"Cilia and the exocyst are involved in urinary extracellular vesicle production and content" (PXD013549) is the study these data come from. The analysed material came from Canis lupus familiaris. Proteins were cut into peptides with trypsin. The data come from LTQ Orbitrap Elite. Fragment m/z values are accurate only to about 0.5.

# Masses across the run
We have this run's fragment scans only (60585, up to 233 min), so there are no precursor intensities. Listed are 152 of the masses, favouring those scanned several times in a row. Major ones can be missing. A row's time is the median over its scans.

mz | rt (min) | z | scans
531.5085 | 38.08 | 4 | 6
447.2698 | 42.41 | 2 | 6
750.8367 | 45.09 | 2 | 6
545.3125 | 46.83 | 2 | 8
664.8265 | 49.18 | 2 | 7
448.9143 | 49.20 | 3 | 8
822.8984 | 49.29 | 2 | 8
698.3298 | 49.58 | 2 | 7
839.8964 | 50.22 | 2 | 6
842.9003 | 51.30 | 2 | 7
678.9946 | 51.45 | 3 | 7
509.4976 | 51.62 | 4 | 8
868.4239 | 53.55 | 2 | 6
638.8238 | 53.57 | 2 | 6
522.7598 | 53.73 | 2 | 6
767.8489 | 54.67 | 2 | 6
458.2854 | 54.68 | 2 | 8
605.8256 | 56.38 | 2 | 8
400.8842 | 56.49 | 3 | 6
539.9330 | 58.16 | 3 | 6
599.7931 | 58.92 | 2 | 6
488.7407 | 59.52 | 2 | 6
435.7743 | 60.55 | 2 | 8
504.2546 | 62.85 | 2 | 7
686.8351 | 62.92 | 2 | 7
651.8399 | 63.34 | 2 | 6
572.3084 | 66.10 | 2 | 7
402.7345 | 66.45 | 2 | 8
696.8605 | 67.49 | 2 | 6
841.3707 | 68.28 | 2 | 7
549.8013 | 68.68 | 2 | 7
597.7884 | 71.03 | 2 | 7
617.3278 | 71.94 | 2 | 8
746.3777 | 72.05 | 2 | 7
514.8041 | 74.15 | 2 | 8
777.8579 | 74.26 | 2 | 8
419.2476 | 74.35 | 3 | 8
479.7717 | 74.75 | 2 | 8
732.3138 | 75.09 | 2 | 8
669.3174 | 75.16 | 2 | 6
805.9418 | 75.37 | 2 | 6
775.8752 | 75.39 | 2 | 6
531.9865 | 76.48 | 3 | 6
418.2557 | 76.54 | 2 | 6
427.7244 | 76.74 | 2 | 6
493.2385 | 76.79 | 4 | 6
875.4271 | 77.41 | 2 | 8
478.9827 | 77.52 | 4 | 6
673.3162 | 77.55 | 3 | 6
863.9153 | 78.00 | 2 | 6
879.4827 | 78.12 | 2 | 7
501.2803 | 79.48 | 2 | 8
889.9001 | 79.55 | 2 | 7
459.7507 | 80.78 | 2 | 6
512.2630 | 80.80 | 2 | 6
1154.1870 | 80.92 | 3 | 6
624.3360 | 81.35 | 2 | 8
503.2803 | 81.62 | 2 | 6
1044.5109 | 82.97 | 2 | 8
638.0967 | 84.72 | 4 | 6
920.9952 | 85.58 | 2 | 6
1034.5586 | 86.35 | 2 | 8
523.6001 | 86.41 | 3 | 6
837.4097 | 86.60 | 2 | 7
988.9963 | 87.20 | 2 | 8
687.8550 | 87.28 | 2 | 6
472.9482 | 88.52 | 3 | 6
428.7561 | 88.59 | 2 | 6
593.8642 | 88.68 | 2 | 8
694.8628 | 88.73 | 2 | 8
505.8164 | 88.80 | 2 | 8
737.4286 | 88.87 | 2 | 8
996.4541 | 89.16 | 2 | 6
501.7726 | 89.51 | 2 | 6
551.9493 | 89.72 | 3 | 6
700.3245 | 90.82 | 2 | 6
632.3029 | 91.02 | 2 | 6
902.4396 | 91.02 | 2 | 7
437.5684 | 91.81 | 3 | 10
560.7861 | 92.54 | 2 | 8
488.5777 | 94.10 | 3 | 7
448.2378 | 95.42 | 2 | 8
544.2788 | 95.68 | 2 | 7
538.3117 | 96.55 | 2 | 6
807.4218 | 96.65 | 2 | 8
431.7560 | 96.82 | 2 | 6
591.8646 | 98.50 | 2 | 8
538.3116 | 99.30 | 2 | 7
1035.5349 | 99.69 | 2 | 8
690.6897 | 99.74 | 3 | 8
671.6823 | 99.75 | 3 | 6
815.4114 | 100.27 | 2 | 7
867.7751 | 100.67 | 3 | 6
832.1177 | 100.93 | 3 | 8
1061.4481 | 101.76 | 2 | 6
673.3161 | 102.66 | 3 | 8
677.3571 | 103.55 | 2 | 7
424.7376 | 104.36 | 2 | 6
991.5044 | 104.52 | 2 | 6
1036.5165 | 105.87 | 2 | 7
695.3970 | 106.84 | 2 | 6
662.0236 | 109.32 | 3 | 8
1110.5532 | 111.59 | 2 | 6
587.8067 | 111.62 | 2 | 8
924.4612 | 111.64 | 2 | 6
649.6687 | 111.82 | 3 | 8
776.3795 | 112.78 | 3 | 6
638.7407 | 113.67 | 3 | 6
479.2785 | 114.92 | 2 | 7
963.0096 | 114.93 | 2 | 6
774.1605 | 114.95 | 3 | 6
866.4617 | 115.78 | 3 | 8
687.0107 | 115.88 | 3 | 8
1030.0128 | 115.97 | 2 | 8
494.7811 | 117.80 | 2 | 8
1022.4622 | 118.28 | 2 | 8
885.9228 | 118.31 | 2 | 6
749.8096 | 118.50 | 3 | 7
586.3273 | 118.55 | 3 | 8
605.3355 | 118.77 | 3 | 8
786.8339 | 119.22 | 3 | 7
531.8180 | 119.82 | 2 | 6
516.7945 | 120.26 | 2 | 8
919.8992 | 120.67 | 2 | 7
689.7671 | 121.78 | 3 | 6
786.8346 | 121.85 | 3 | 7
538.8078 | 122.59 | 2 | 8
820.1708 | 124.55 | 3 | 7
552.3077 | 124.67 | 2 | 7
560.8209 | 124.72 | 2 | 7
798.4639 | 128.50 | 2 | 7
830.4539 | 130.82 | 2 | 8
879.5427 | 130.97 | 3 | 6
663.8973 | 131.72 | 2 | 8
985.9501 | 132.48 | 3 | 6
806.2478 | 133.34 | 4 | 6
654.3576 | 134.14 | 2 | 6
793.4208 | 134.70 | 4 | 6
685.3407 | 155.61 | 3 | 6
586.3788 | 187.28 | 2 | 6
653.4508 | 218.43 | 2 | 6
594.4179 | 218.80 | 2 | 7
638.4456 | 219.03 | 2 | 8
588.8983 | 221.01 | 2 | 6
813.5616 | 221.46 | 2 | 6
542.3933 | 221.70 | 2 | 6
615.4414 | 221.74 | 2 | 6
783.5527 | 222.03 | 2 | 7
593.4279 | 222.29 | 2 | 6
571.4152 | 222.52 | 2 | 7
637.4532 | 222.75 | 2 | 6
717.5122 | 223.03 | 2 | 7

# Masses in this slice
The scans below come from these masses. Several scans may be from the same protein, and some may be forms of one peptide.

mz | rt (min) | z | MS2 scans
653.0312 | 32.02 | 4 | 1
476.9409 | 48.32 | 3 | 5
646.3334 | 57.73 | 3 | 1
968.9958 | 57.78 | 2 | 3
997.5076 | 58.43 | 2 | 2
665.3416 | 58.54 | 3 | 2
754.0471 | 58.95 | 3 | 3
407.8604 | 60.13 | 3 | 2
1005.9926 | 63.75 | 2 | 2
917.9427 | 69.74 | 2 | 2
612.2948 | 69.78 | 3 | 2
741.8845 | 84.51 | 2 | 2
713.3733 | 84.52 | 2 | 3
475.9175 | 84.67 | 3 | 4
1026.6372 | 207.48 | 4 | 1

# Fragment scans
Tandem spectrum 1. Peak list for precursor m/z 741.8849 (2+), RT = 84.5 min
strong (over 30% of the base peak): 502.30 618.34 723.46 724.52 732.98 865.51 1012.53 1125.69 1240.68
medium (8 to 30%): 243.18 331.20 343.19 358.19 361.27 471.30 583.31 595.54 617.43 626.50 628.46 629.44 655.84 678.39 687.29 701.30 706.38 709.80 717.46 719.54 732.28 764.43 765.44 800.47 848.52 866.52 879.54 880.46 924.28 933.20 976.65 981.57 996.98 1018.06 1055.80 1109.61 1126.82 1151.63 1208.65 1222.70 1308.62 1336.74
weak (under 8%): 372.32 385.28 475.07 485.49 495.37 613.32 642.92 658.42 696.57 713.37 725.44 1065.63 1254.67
Putative IDs:
1) GK[Carbamidomethyl]DIFTFDGAVQK (0.45)
2) [Carbamidomethyl]-GKDIFTFDGAVQK (0.25)
The peaks do not settle the modification site.
Annotated peaks for the leading candidate:
1012.53,y9
865.51,y8
1240.68,y11
1125.69,y10
618.34,b5
502.30,y5
732.98,parent-H2O^2
981.57,b8
617.43,y6
764.43,y7
471.30,b4
1208.65,b11
866.52,b7
243.18,b2
358.19,b3
1336.74,b12
1222.70,y11-H2O
765.44,y7 isotope
719.54,b6
1109.61,b10
848.52,b7-H2O
1126.82,y10 isotope
713.37,y12^2

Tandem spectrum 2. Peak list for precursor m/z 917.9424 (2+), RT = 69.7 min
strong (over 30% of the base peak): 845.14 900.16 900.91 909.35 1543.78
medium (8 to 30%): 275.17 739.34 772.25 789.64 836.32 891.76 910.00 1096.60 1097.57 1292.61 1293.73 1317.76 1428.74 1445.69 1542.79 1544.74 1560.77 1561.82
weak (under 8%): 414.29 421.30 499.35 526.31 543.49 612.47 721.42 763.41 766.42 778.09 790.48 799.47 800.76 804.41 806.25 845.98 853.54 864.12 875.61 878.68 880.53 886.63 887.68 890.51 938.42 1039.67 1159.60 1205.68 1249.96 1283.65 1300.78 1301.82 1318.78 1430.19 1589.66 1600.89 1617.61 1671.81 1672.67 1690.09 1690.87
Putative IDs:
1) QEREPVGTC[Carbamidomethyl]FLQDGAK (0.99)
Annotated peaks:
909.35,parent-H2O^2
1543.78,b13-NH3
845.14,b15^2 or y15-H2O^2
1544.74,b13-NH3 isotope
1560.77,b13 or y14-NH3
789.64,y14^2
1096.60,y10
739.34,b6
1292.61,y12
1293.73,y12 isotope
1542.79,b13-H2O
1317.76,b11
1097.57,y10 isotope
1445.69,b12
1428.74,b12-NH3
275.17,y3
721.42,b6-H2O
1671.81,b15-NH3
880.53,b8-NH3
1617.61,b14
938.42,y8
526.31,b4-NH3
1672.67,b15-NH3 isotope
1318.78,b11 isotope
1589.66,a14
612.47,a5
414.29,b3

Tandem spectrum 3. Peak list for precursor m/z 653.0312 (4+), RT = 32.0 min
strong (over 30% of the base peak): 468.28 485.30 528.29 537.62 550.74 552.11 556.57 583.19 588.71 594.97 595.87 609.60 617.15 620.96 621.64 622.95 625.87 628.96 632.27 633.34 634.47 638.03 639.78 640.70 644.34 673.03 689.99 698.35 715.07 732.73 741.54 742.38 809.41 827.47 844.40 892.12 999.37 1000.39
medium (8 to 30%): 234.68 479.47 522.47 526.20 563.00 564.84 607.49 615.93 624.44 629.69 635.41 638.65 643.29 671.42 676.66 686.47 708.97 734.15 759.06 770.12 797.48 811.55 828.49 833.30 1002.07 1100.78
Putative IDs:
1) ERELEEC[Carbamidomethyl]QRNHEGDEDDGHVR (0.99)
Annotated peaks:
741.54,b11^2
999.37,y9
528.29,b4
537.62,b8^2 or b12^3
583.19,y5
633.34,y11^2
468.28,y4
892.12,b14^2
673.03,b10^2
698.35,y6
1000.39,y9 isotope
827.47,y7
676.66,b16^3
564.84,y10^2
615.93,b9^2
624.44,y11-H2O^2
234.68,y4^2
828.49,y7 isotope

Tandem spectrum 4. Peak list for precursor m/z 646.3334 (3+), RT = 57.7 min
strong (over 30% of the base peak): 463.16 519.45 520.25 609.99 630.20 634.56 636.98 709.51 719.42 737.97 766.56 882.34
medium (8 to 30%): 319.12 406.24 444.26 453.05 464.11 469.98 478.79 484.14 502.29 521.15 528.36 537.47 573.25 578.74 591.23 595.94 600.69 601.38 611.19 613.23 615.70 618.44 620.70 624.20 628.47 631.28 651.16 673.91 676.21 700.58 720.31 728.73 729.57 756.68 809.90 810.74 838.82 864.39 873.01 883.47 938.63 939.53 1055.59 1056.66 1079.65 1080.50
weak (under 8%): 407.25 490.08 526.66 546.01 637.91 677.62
Putative IDs:
1) VRPISSSAASVYAGAGGSGSR (0.90)
Annotated peaks:
709.51,b15^2
520.25,y6
519.45,b11-H2O^2
737.97,b16^2
719.42,y9
882.34,y10
609.99,b12^2
630.20,y8-H2O
766.56,b17^2
463.16,y5
883.47,y10 isotope
809.90,b18^2
319.12,y3
591.23,y7
521.15,y6 isotope
406.24,y4
528.36,b11^2
1055.59,b11
720.31,y9 isotope
873.01,b20-H2O^2
673.91,b14^2
573.25,y7-H2O
478.79,b10^2
1056.66,b11 isotope
526.66,y12-NH3^2
407.25,y4 isotope

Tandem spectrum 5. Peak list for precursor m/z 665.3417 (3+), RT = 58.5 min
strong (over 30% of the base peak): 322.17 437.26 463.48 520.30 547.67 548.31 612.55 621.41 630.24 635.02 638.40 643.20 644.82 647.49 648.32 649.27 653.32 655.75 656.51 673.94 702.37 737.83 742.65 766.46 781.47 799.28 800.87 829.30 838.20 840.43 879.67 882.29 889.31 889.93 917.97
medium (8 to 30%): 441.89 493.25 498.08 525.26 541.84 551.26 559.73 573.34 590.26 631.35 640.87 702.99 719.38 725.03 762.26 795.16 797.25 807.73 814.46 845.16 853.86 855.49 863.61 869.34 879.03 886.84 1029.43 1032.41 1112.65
Relative to scan 4, the neutral mass is about 57.02 Da heavier. Recurring here: scan 4's y5, y6, y9 and y10. Shifted by that mass, divided by the ion's charge: scan 4's b11 to 1112.65, b12^2 to 638.40, b14^2 to 702.37, b15^2 to 737.83, b17^2 to 795.16.
Putative IDs:
1) [Carbamidomethyl]-VRPISSSAASVYAGAGGSGSR (0.60)
Annotated peaks:
638.40,b12^2
648.32,y8
766.46,b16^2 or b7-H2O
737.83,b15^2
882.29,y10
520.30,y6
463.48,y5
673.94,b13^2
702.37,b14^2
649.27,y8 isotope
1112.65,b11
441.89,y10^2
719.38,y9
573.34,y7-H2O
795.16,b17^2
855.49,b8

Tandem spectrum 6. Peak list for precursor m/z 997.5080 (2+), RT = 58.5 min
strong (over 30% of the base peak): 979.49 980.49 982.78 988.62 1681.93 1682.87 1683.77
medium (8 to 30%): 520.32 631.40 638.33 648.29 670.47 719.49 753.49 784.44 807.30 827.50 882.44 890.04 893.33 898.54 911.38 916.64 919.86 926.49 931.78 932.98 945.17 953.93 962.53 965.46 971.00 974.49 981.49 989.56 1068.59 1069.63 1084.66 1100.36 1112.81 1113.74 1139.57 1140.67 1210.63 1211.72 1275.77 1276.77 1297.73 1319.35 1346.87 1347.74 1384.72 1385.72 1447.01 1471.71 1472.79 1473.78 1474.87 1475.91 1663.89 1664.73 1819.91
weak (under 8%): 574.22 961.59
Compared with scan 4, this peptide measures about 57.02 Da heavier. The peaks in common include that scan's y6, y9 and y10. Shifted by that mass: scan 4's b11 to 1112.81, y7 to 648.29 (y8 here).
Putative IDs:
1) [Carbamidomethyl]-VRPISSSAASVYAGAGGSGSR (0.85)
Annotated peaks:
1681.93,y19
1682.87,y19 isotope
988.62,parent-H2O^2
1346.87,b13
1112.81,b11
926.49,b9
882.44,y10
520.32,y6
1068.59,y12
1275.77,b12
1113.74,b11 isotope
1384.72,y16
648.29,y8
1474.87,b15
1663.89,y19-H2O
1297.73,y15
1210.63,y14
631.40,y8-NH3
1475.91,b15 isotope
827.50,a8
719.49,y9
1069.63,y12 isotope
1385.72,y16 isotope
1084.66,a11
1139.57,y13
1211.72,y14 isotope
898.54,a9
1347.74,b13 isotope
1471.71,y17
784.44,b7
1819.91,b20
574.22,y7-NH3

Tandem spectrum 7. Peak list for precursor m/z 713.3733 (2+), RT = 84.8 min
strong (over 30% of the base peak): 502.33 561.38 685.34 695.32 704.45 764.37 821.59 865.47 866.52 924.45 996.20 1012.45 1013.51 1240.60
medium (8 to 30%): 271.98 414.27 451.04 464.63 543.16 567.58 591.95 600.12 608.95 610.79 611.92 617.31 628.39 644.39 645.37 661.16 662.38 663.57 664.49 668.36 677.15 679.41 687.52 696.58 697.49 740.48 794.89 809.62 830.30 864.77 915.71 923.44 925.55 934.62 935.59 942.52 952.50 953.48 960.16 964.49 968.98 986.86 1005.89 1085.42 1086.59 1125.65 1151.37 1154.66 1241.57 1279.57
Putative IDs:
1) GKDIFTFDGAVQK (0.99)
Annotated peaks:
865.47,y8
704.45,parent-H2O^2
1012.45,y9
1013.51,y9 isotope
764.37,y7
502.33,y5
924.45,b8
1240.60,y11
685.34,y12^2
866.52,y8 isotope
561.38,b5
1241.57,y11 isotope
644.39,b6-H2O
1125.65,y10
1279.57,b12
925.55,b8 isotope
662.38,b6
617.31,y6
414.27,b4
964.49,b9-NH3

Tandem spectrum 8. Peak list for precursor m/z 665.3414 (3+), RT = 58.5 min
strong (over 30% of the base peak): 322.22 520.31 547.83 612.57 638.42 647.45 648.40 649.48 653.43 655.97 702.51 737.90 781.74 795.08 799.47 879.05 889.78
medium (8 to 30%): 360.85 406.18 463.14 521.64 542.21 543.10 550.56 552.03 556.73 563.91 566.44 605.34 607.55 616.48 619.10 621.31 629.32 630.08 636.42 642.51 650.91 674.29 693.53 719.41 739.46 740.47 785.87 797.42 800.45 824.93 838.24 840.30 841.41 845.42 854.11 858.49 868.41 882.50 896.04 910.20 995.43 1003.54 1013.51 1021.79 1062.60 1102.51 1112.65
The same neutral mass as scan 6, at another charge and at about the same time. The peaks in common include scan 6's b11, y6, y9 and y10.
Putative IDs:
1) [Carbamidomethyl]-VRPISSSAASVYAGAGGSGSR (0.60)
Annotated peaks:
737.90,b15^2
638.42,b12^2
702.51,b14^2
520.31,y6
795.08,b17^2
719.41,y9
882.50,y10
556.73,b11^2
463.14,y5
406.18,y4
674.29,b13^2
1112.65,b11
1013.51,b10

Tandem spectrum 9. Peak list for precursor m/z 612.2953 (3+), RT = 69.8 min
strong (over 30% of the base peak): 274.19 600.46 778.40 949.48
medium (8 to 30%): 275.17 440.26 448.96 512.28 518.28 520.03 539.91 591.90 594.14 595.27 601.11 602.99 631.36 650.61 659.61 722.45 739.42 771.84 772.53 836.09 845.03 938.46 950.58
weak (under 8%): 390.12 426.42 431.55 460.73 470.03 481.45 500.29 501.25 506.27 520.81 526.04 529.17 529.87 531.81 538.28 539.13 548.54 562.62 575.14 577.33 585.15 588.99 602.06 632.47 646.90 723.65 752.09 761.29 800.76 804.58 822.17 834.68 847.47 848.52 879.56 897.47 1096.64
The same neutral mass as scan 2, in a different charge state and at about the same time. The peaks in common include scan 2's b6, y3, y8 and y10.
Putative IDs:
1) QEREPVGTC[Carbamidomethyl]FLQDGAK (0.99)
Annotated peaks:
778.40,y7
631.36,y6
602.99,b10^2
518.28,y5
739.42,b6
440.26,b8-H2O^2
722.45,b6-NH3
275.17,y3
836.09,b15-H2O^2
771.84,b13-H2O^2
938.46,y8
659.61,b11^2
845.03,b15^2 or y15-H2O^2
539.91,y10-H2O^2
723.65,b6-NH3 isotope
632.47,y6 isotope
390.12,y4
529.17,b9^2
646.90,y12^2
1096.64,y10
897.47,b8
501.25,y5-NH3
500.29,y5-H2O

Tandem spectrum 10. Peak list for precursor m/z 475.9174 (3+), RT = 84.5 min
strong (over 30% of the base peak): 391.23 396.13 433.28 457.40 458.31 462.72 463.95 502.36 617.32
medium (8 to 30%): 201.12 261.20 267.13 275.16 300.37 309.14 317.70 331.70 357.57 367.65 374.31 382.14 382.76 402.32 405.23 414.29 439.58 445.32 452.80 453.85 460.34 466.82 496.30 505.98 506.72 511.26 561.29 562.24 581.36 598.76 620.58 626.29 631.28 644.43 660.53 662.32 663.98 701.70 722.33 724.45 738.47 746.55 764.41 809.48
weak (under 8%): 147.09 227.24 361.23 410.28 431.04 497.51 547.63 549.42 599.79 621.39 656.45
Same neutral mass as scan 7, in a different charge state and at about the same time. Recurring here: scan 7's b4, b5, b6, y5, y6 and y7.
Putative IDs:
1) GKDIFTFDGAVQK (0.99)
Annotated peaks:
617.32,y6
502.36,y5
433.28,y8^2
462.72,b8^2
382.76,y7^2
414.29,b4
506.72,y9^2
809.48,b7
662.32,b6
453.85,b8-H2O^2
405.23,b7^2
561.29,b5
309.14,y6^2
275.16,y2
331.70,b6^2
764.41,y7
374.31,y3
445.32,y4
147.09,y1

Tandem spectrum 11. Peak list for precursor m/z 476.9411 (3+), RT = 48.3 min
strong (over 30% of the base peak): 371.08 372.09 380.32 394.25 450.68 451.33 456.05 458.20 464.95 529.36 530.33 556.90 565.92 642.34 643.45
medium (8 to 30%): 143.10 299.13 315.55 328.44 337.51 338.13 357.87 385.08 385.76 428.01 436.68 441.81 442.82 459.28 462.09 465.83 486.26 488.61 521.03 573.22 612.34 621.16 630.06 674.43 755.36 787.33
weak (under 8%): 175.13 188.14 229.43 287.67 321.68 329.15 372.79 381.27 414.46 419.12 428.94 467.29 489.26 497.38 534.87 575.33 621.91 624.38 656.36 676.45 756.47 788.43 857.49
Putative IDs:
1) SPC[Carbamidomethyl]TEVLLVGILK (0.30)
Annotated peaks:
529.36,y5
394.25,b7^2
642.34,y6
450.68,b8^2
643.45,y6 isotope
530.33,y5 isotope
385.08,b7-H2O^2
755.36,y7
338.13,b6^2
428.01,y8^2 or b4-H2O
441.81,b8-H2O^2
787.33,b7
321.68,y6^2
756.47,y7 isotope
788.43,b7 isotope

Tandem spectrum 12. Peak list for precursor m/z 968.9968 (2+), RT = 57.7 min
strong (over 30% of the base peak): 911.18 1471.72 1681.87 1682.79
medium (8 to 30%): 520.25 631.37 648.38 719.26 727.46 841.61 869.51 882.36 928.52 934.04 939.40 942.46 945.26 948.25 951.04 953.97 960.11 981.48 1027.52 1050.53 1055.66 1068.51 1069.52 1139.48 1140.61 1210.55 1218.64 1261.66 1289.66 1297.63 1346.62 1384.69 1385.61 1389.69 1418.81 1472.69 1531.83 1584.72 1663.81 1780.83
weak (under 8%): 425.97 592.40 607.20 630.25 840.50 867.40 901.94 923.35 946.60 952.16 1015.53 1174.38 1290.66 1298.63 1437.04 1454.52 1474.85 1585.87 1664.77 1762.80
Same neutral mass as scan 4, in a different charge state and at about the same time. Recurring here: scan 4's b11, y6, y9 and y10.
Putative IDs:
1) VRPISSSAASVYAGAGGSGSR (0.99)
Annotated peaks:
1681.87,y19
1682.79,y19 isotope
1471.72,y17
1384.69,y16
1068.51,y12
1210.55,y14
882.36,y10
960.11,parent-H2O^2
1385.61,y16 isotope
1139.48,y13
648.38,y8
1472.69,y17 isotope
1055.66,b11
727.46,b7
1289.66,b13
1218.64,b12
841.61,y19^2 or a9
869.51,b9
928.52,a10
719.26,y9
1346.62,b14
981.48,y11
1050.53,y12-H2O
1584.72,y18
1140.61,y13 isotope
1663.81,y19-H2O
520.25,y6
1297.63,y15
631.37,y8-NH3
1531.83,b17
1069.52,y12 isotope
1474.85,b16
1298.63,y15 isotope
1762.80,b20
1290.66,b13 isotope
1585.87,y18 isotope
630.25,y8-H2O

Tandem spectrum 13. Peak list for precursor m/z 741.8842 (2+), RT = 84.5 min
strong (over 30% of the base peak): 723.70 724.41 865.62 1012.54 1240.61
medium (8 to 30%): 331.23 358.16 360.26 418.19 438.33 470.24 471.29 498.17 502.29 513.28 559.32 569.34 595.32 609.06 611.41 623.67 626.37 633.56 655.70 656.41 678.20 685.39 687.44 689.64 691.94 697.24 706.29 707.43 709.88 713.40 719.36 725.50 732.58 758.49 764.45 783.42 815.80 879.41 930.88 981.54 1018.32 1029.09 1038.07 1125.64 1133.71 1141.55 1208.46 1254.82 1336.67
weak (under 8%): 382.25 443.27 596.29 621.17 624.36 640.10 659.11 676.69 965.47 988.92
Putative IDs:
1) GK[Carbamidomethyl]DIFTFDGAVQK (0.40)
2) [Carbamidomethyl]-GKDIFTFDGAVQK (0.30)
The peaks do not settle the modification site.
Annotated peaks for the leading candidate:
1012.54,y9
1240.61,y11
865.62,y8
502.29,y5
1125.64,y10
719.36,b6
358.16,b3
764.45,y7
471.29,b4
1208.46,b11
981.54,b8
713.40,y12^2
1336.67,b12
621.17,y11^2
443.27,a4

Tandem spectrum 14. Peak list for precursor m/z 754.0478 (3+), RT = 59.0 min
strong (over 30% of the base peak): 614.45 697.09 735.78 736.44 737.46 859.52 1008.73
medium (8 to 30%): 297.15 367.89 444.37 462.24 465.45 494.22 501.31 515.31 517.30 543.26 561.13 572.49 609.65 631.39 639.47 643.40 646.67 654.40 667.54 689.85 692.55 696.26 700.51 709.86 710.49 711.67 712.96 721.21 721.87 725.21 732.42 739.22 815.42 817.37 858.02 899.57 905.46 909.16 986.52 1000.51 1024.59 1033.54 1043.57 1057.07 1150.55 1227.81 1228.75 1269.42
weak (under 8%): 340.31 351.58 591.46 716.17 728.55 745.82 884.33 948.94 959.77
Putative IDs:
1) FPAQVPGAHQPSGSGGAAAASAAPR (0.99)
Annotated peaks:
859.52,y20^2
614.45,y15^2
1008.73,y23^2
1033.54,b10
905.46,b9
1043.57,y13 or b24^2
709.86,b15^2
1057.07,y24^2
517.30,b10^2
909.16,y21^2
501.31,y5
643.40,y7
899.57,y11
515.31,a5
609.65,b12^2
572.49,y6
543.26,b5
986.52,y12
444.37,b4 or b9-H2O^2
959.77,b22^2

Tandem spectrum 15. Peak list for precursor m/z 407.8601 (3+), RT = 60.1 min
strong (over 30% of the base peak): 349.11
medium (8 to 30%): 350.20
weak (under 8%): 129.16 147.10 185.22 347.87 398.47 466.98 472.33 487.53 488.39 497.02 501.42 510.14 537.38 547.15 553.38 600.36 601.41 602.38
Putative IDs: not identified

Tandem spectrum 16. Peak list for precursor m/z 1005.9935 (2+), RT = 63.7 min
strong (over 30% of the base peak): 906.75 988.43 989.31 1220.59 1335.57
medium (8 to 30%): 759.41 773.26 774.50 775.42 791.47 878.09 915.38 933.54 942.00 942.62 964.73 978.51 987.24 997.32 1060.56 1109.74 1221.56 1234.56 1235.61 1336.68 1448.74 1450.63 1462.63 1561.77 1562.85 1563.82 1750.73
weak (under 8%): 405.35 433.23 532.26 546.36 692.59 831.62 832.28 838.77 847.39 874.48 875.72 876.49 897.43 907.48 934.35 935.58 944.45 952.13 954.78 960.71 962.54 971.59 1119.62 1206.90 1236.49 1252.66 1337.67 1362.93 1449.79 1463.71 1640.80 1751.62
Putative IDs:
1) QAHILLDC[Carbamidomethyl]GEDNIC[Carbamidomethyl]KPK (0.99)
Annotated peaks:
1220.59,y10
1335.57,y11
906.75,y15^2
1561.77,y13
774.50,b7-NH3
1562.85,y13 isotope
1234.56,b11-H2O
1221.56,y10 isotope
1750.73,b15-NH3
759.41,y6
1448.74,y12
1336.68,y11 isotope
997.32,parent-H2O^2
1462.63,b13-NH3
791.47,b7
1060.56,y9
942.00,y16^2
775.42,b7-NH3 isotope
546.36,b5-NH3
897.43,y15-H2O^2
532.26,y4
433.23,b4-NH3
1119.62,b10-H2O
1463.71,b13-NH3 isotope
1252.66,b11
1751.62,b15-NH3 isotope
874.48,y7
1449.79,y12 isotope

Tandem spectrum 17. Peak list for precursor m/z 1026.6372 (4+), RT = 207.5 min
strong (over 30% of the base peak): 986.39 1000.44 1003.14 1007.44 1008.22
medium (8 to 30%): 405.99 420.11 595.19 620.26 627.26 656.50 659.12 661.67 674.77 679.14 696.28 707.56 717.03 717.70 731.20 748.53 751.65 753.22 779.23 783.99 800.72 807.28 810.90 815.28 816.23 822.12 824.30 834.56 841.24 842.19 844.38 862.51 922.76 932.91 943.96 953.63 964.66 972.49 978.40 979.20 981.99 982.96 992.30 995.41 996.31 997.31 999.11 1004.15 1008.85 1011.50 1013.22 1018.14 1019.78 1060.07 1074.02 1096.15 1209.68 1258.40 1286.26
Putative IDs: none found

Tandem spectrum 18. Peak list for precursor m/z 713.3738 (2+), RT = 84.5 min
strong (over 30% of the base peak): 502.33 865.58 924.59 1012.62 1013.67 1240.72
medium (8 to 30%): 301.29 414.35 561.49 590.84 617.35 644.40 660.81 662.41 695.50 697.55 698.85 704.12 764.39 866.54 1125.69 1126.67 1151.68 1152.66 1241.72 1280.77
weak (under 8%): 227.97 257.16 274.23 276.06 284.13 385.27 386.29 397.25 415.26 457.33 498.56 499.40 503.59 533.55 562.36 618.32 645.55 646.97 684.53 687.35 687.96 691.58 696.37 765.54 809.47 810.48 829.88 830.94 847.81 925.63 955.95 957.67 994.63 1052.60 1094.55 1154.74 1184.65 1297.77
The same precursor as scan 7 and at about the same time. The peaks in common include scan 7's b8, y5, y6, y7, y8, y9, y10 and y11.
Putative IDs:
1) GKDIFTFDGAVQK (0.99)
Annotated peaks:
1012.62,y9
865.58,y8
1013.67,y9 isotope
1240.72,y11
502.33,y5
924.59,b8
1125.69,y10
764.39,y7
1241.72,y11 isotope
561.49,b5
617.35,y6
414.35,b4
866.54,y8 isotope
644.40,b6-H2O
1151.68,b11
662.41,b6
1126.67,y10 isotope
301.29,b3
1152.66,b11 isotope
925.63,b8 isotope
562.36,b5 isotope
386.29,a4
809.47,b7
257.16,y2-H2O
618.32,y6 isotope
533.55,a5
415.26,b4 isotope
765.54,y7 isotope
284.13,b3-NH3
1052.60,b10
994.63,y9-H2O
397.25,b4-NH3

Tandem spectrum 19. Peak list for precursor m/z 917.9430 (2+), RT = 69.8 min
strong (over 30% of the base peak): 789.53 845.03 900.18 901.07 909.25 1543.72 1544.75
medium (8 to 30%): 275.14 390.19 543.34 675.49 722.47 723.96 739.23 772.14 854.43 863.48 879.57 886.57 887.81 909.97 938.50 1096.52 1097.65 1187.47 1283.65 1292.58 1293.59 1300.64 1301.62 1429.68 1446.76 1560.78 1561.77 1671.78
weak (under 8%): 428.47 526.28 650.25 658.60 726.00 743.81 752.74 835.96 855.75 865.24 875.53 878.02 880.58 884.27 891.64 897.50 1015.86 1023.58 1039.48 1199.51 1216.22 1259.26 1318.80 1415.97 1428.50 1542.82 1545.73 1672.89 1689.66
Same precursor as scan 2 and at about the same time. Recurring here: that scan's b6, y3, y8, y10, y12 and y14^2.
Putative IDs:
1) QEREPVGTC[Carbamidomethyl]FLQDGAK (0.99)
Annotated peaks:
909.25,parent-H2O^2
1543.72,b13-NH3
1544.75,b13-NH3 isotope
789.53,y14^2
845.03,b15^2 or y15-H2O^2
1560.78,b13
1096.52,y10
1300.64,b11-NH3
1561.77,b13 isotope
1292.58,y12
722.47,b6-NH3
1097.65,y10 isotope
938.50,y8
1187.47,b10-NH3
275.14,y3
1301.62,b11-NH3 isotope
390.19,y4
1671.78,b15-NH3
739.23,b6
879.57,b8-H2O
543.34,b4
897.50,b8
1428.50,b12-NH3
1542.82,b13-H2O
1672.89,b15-NH3 isotope
1689.66,y15-NH3
526.28,b4-NH3

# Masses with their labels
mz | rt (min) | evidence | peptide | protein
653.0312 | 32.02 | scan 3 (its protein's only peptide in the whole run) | ERELEEC[Carbamidomethyl]QRNHEGDEDDGHVR | STUB1 (rests on one peptide)
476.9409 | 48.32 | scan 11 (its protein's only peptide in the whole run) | SPC[Carbamidomethyl]TEVLLVGILK (only a guess) | LYST, if the peptide is right (rests on one peptide)
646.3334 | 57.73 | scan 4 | VRPISSSAASVYAGAGGSGSR | IF rod domain-containing protein (A0A8C0TP15)
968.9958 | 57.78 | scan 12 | VRPISSSAASVYAGAGGSGSR | IF rod domain-containing protein (A0A8C0TP15)
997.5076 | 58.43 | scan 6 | [Carbamidomethyl]-VRPISSSAASVYAGAGGSGSR | IF rod domain-containing protein (A0A8C0TP15)
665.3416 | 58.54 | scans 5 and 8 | [Carbamidomethyl]-VRPISSSAASVYAGAGGSGSR (uncertain) | IF rod domain-containing protein (A0A8C0TP15), if the peptide is right
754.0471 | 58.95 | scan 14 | FPAQVPGAHQPSGSGGAAAASAAPR | E3 ubiquitin-protein ligase ZNRF2 (A0A8C0RES0)
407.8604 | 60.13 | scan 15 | unlabelled | -
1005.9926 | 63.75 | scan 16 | QAHILLDC[Carbamidomethyl]GEDNIC[Carbamidomethyl]KPK | Integrin alpha-V (A0A8C0S2C7)
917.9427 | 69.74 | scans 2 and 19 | QEREPVGTC[Carbamidomethyl]FLQDGAK | Integrin alpha-V (A0A8C0S2C7)
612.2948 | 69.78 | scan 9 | QEREPVGTC[Carbamidomethyl]FLQDGAK | Integrin alpha-V (A0A8C0S2C7)
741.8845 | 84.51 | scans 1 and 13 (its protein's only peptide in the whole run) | GK[Carbamidomethyl]DIFTFDGAVQK (only a guess) | Leukocyte surface antigen CD47 (A1Z2X6), if the peptide is right (rests on one peptide)
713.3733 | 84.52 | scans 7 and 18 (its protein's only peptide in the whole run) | GKDIFTFDGAVQK | Leukocyte surface antigen CD47 (A1Z2X6) (rests on one peptide)
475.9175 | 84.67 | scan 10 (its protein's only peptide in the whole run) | GKDIFTFDGAVQK | Leukocyte surface antigen CD47 (A1Z2X6) (rests on one peptide)
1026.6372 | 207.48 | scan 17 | unlabelled | -

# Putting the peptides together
- Scans 2, 9, 16 and 19: 2 peptides of Integrin alpha-V (A0A8C0S2C7). These scans cover residues 154-169 and 623-639 of its 1051 residues.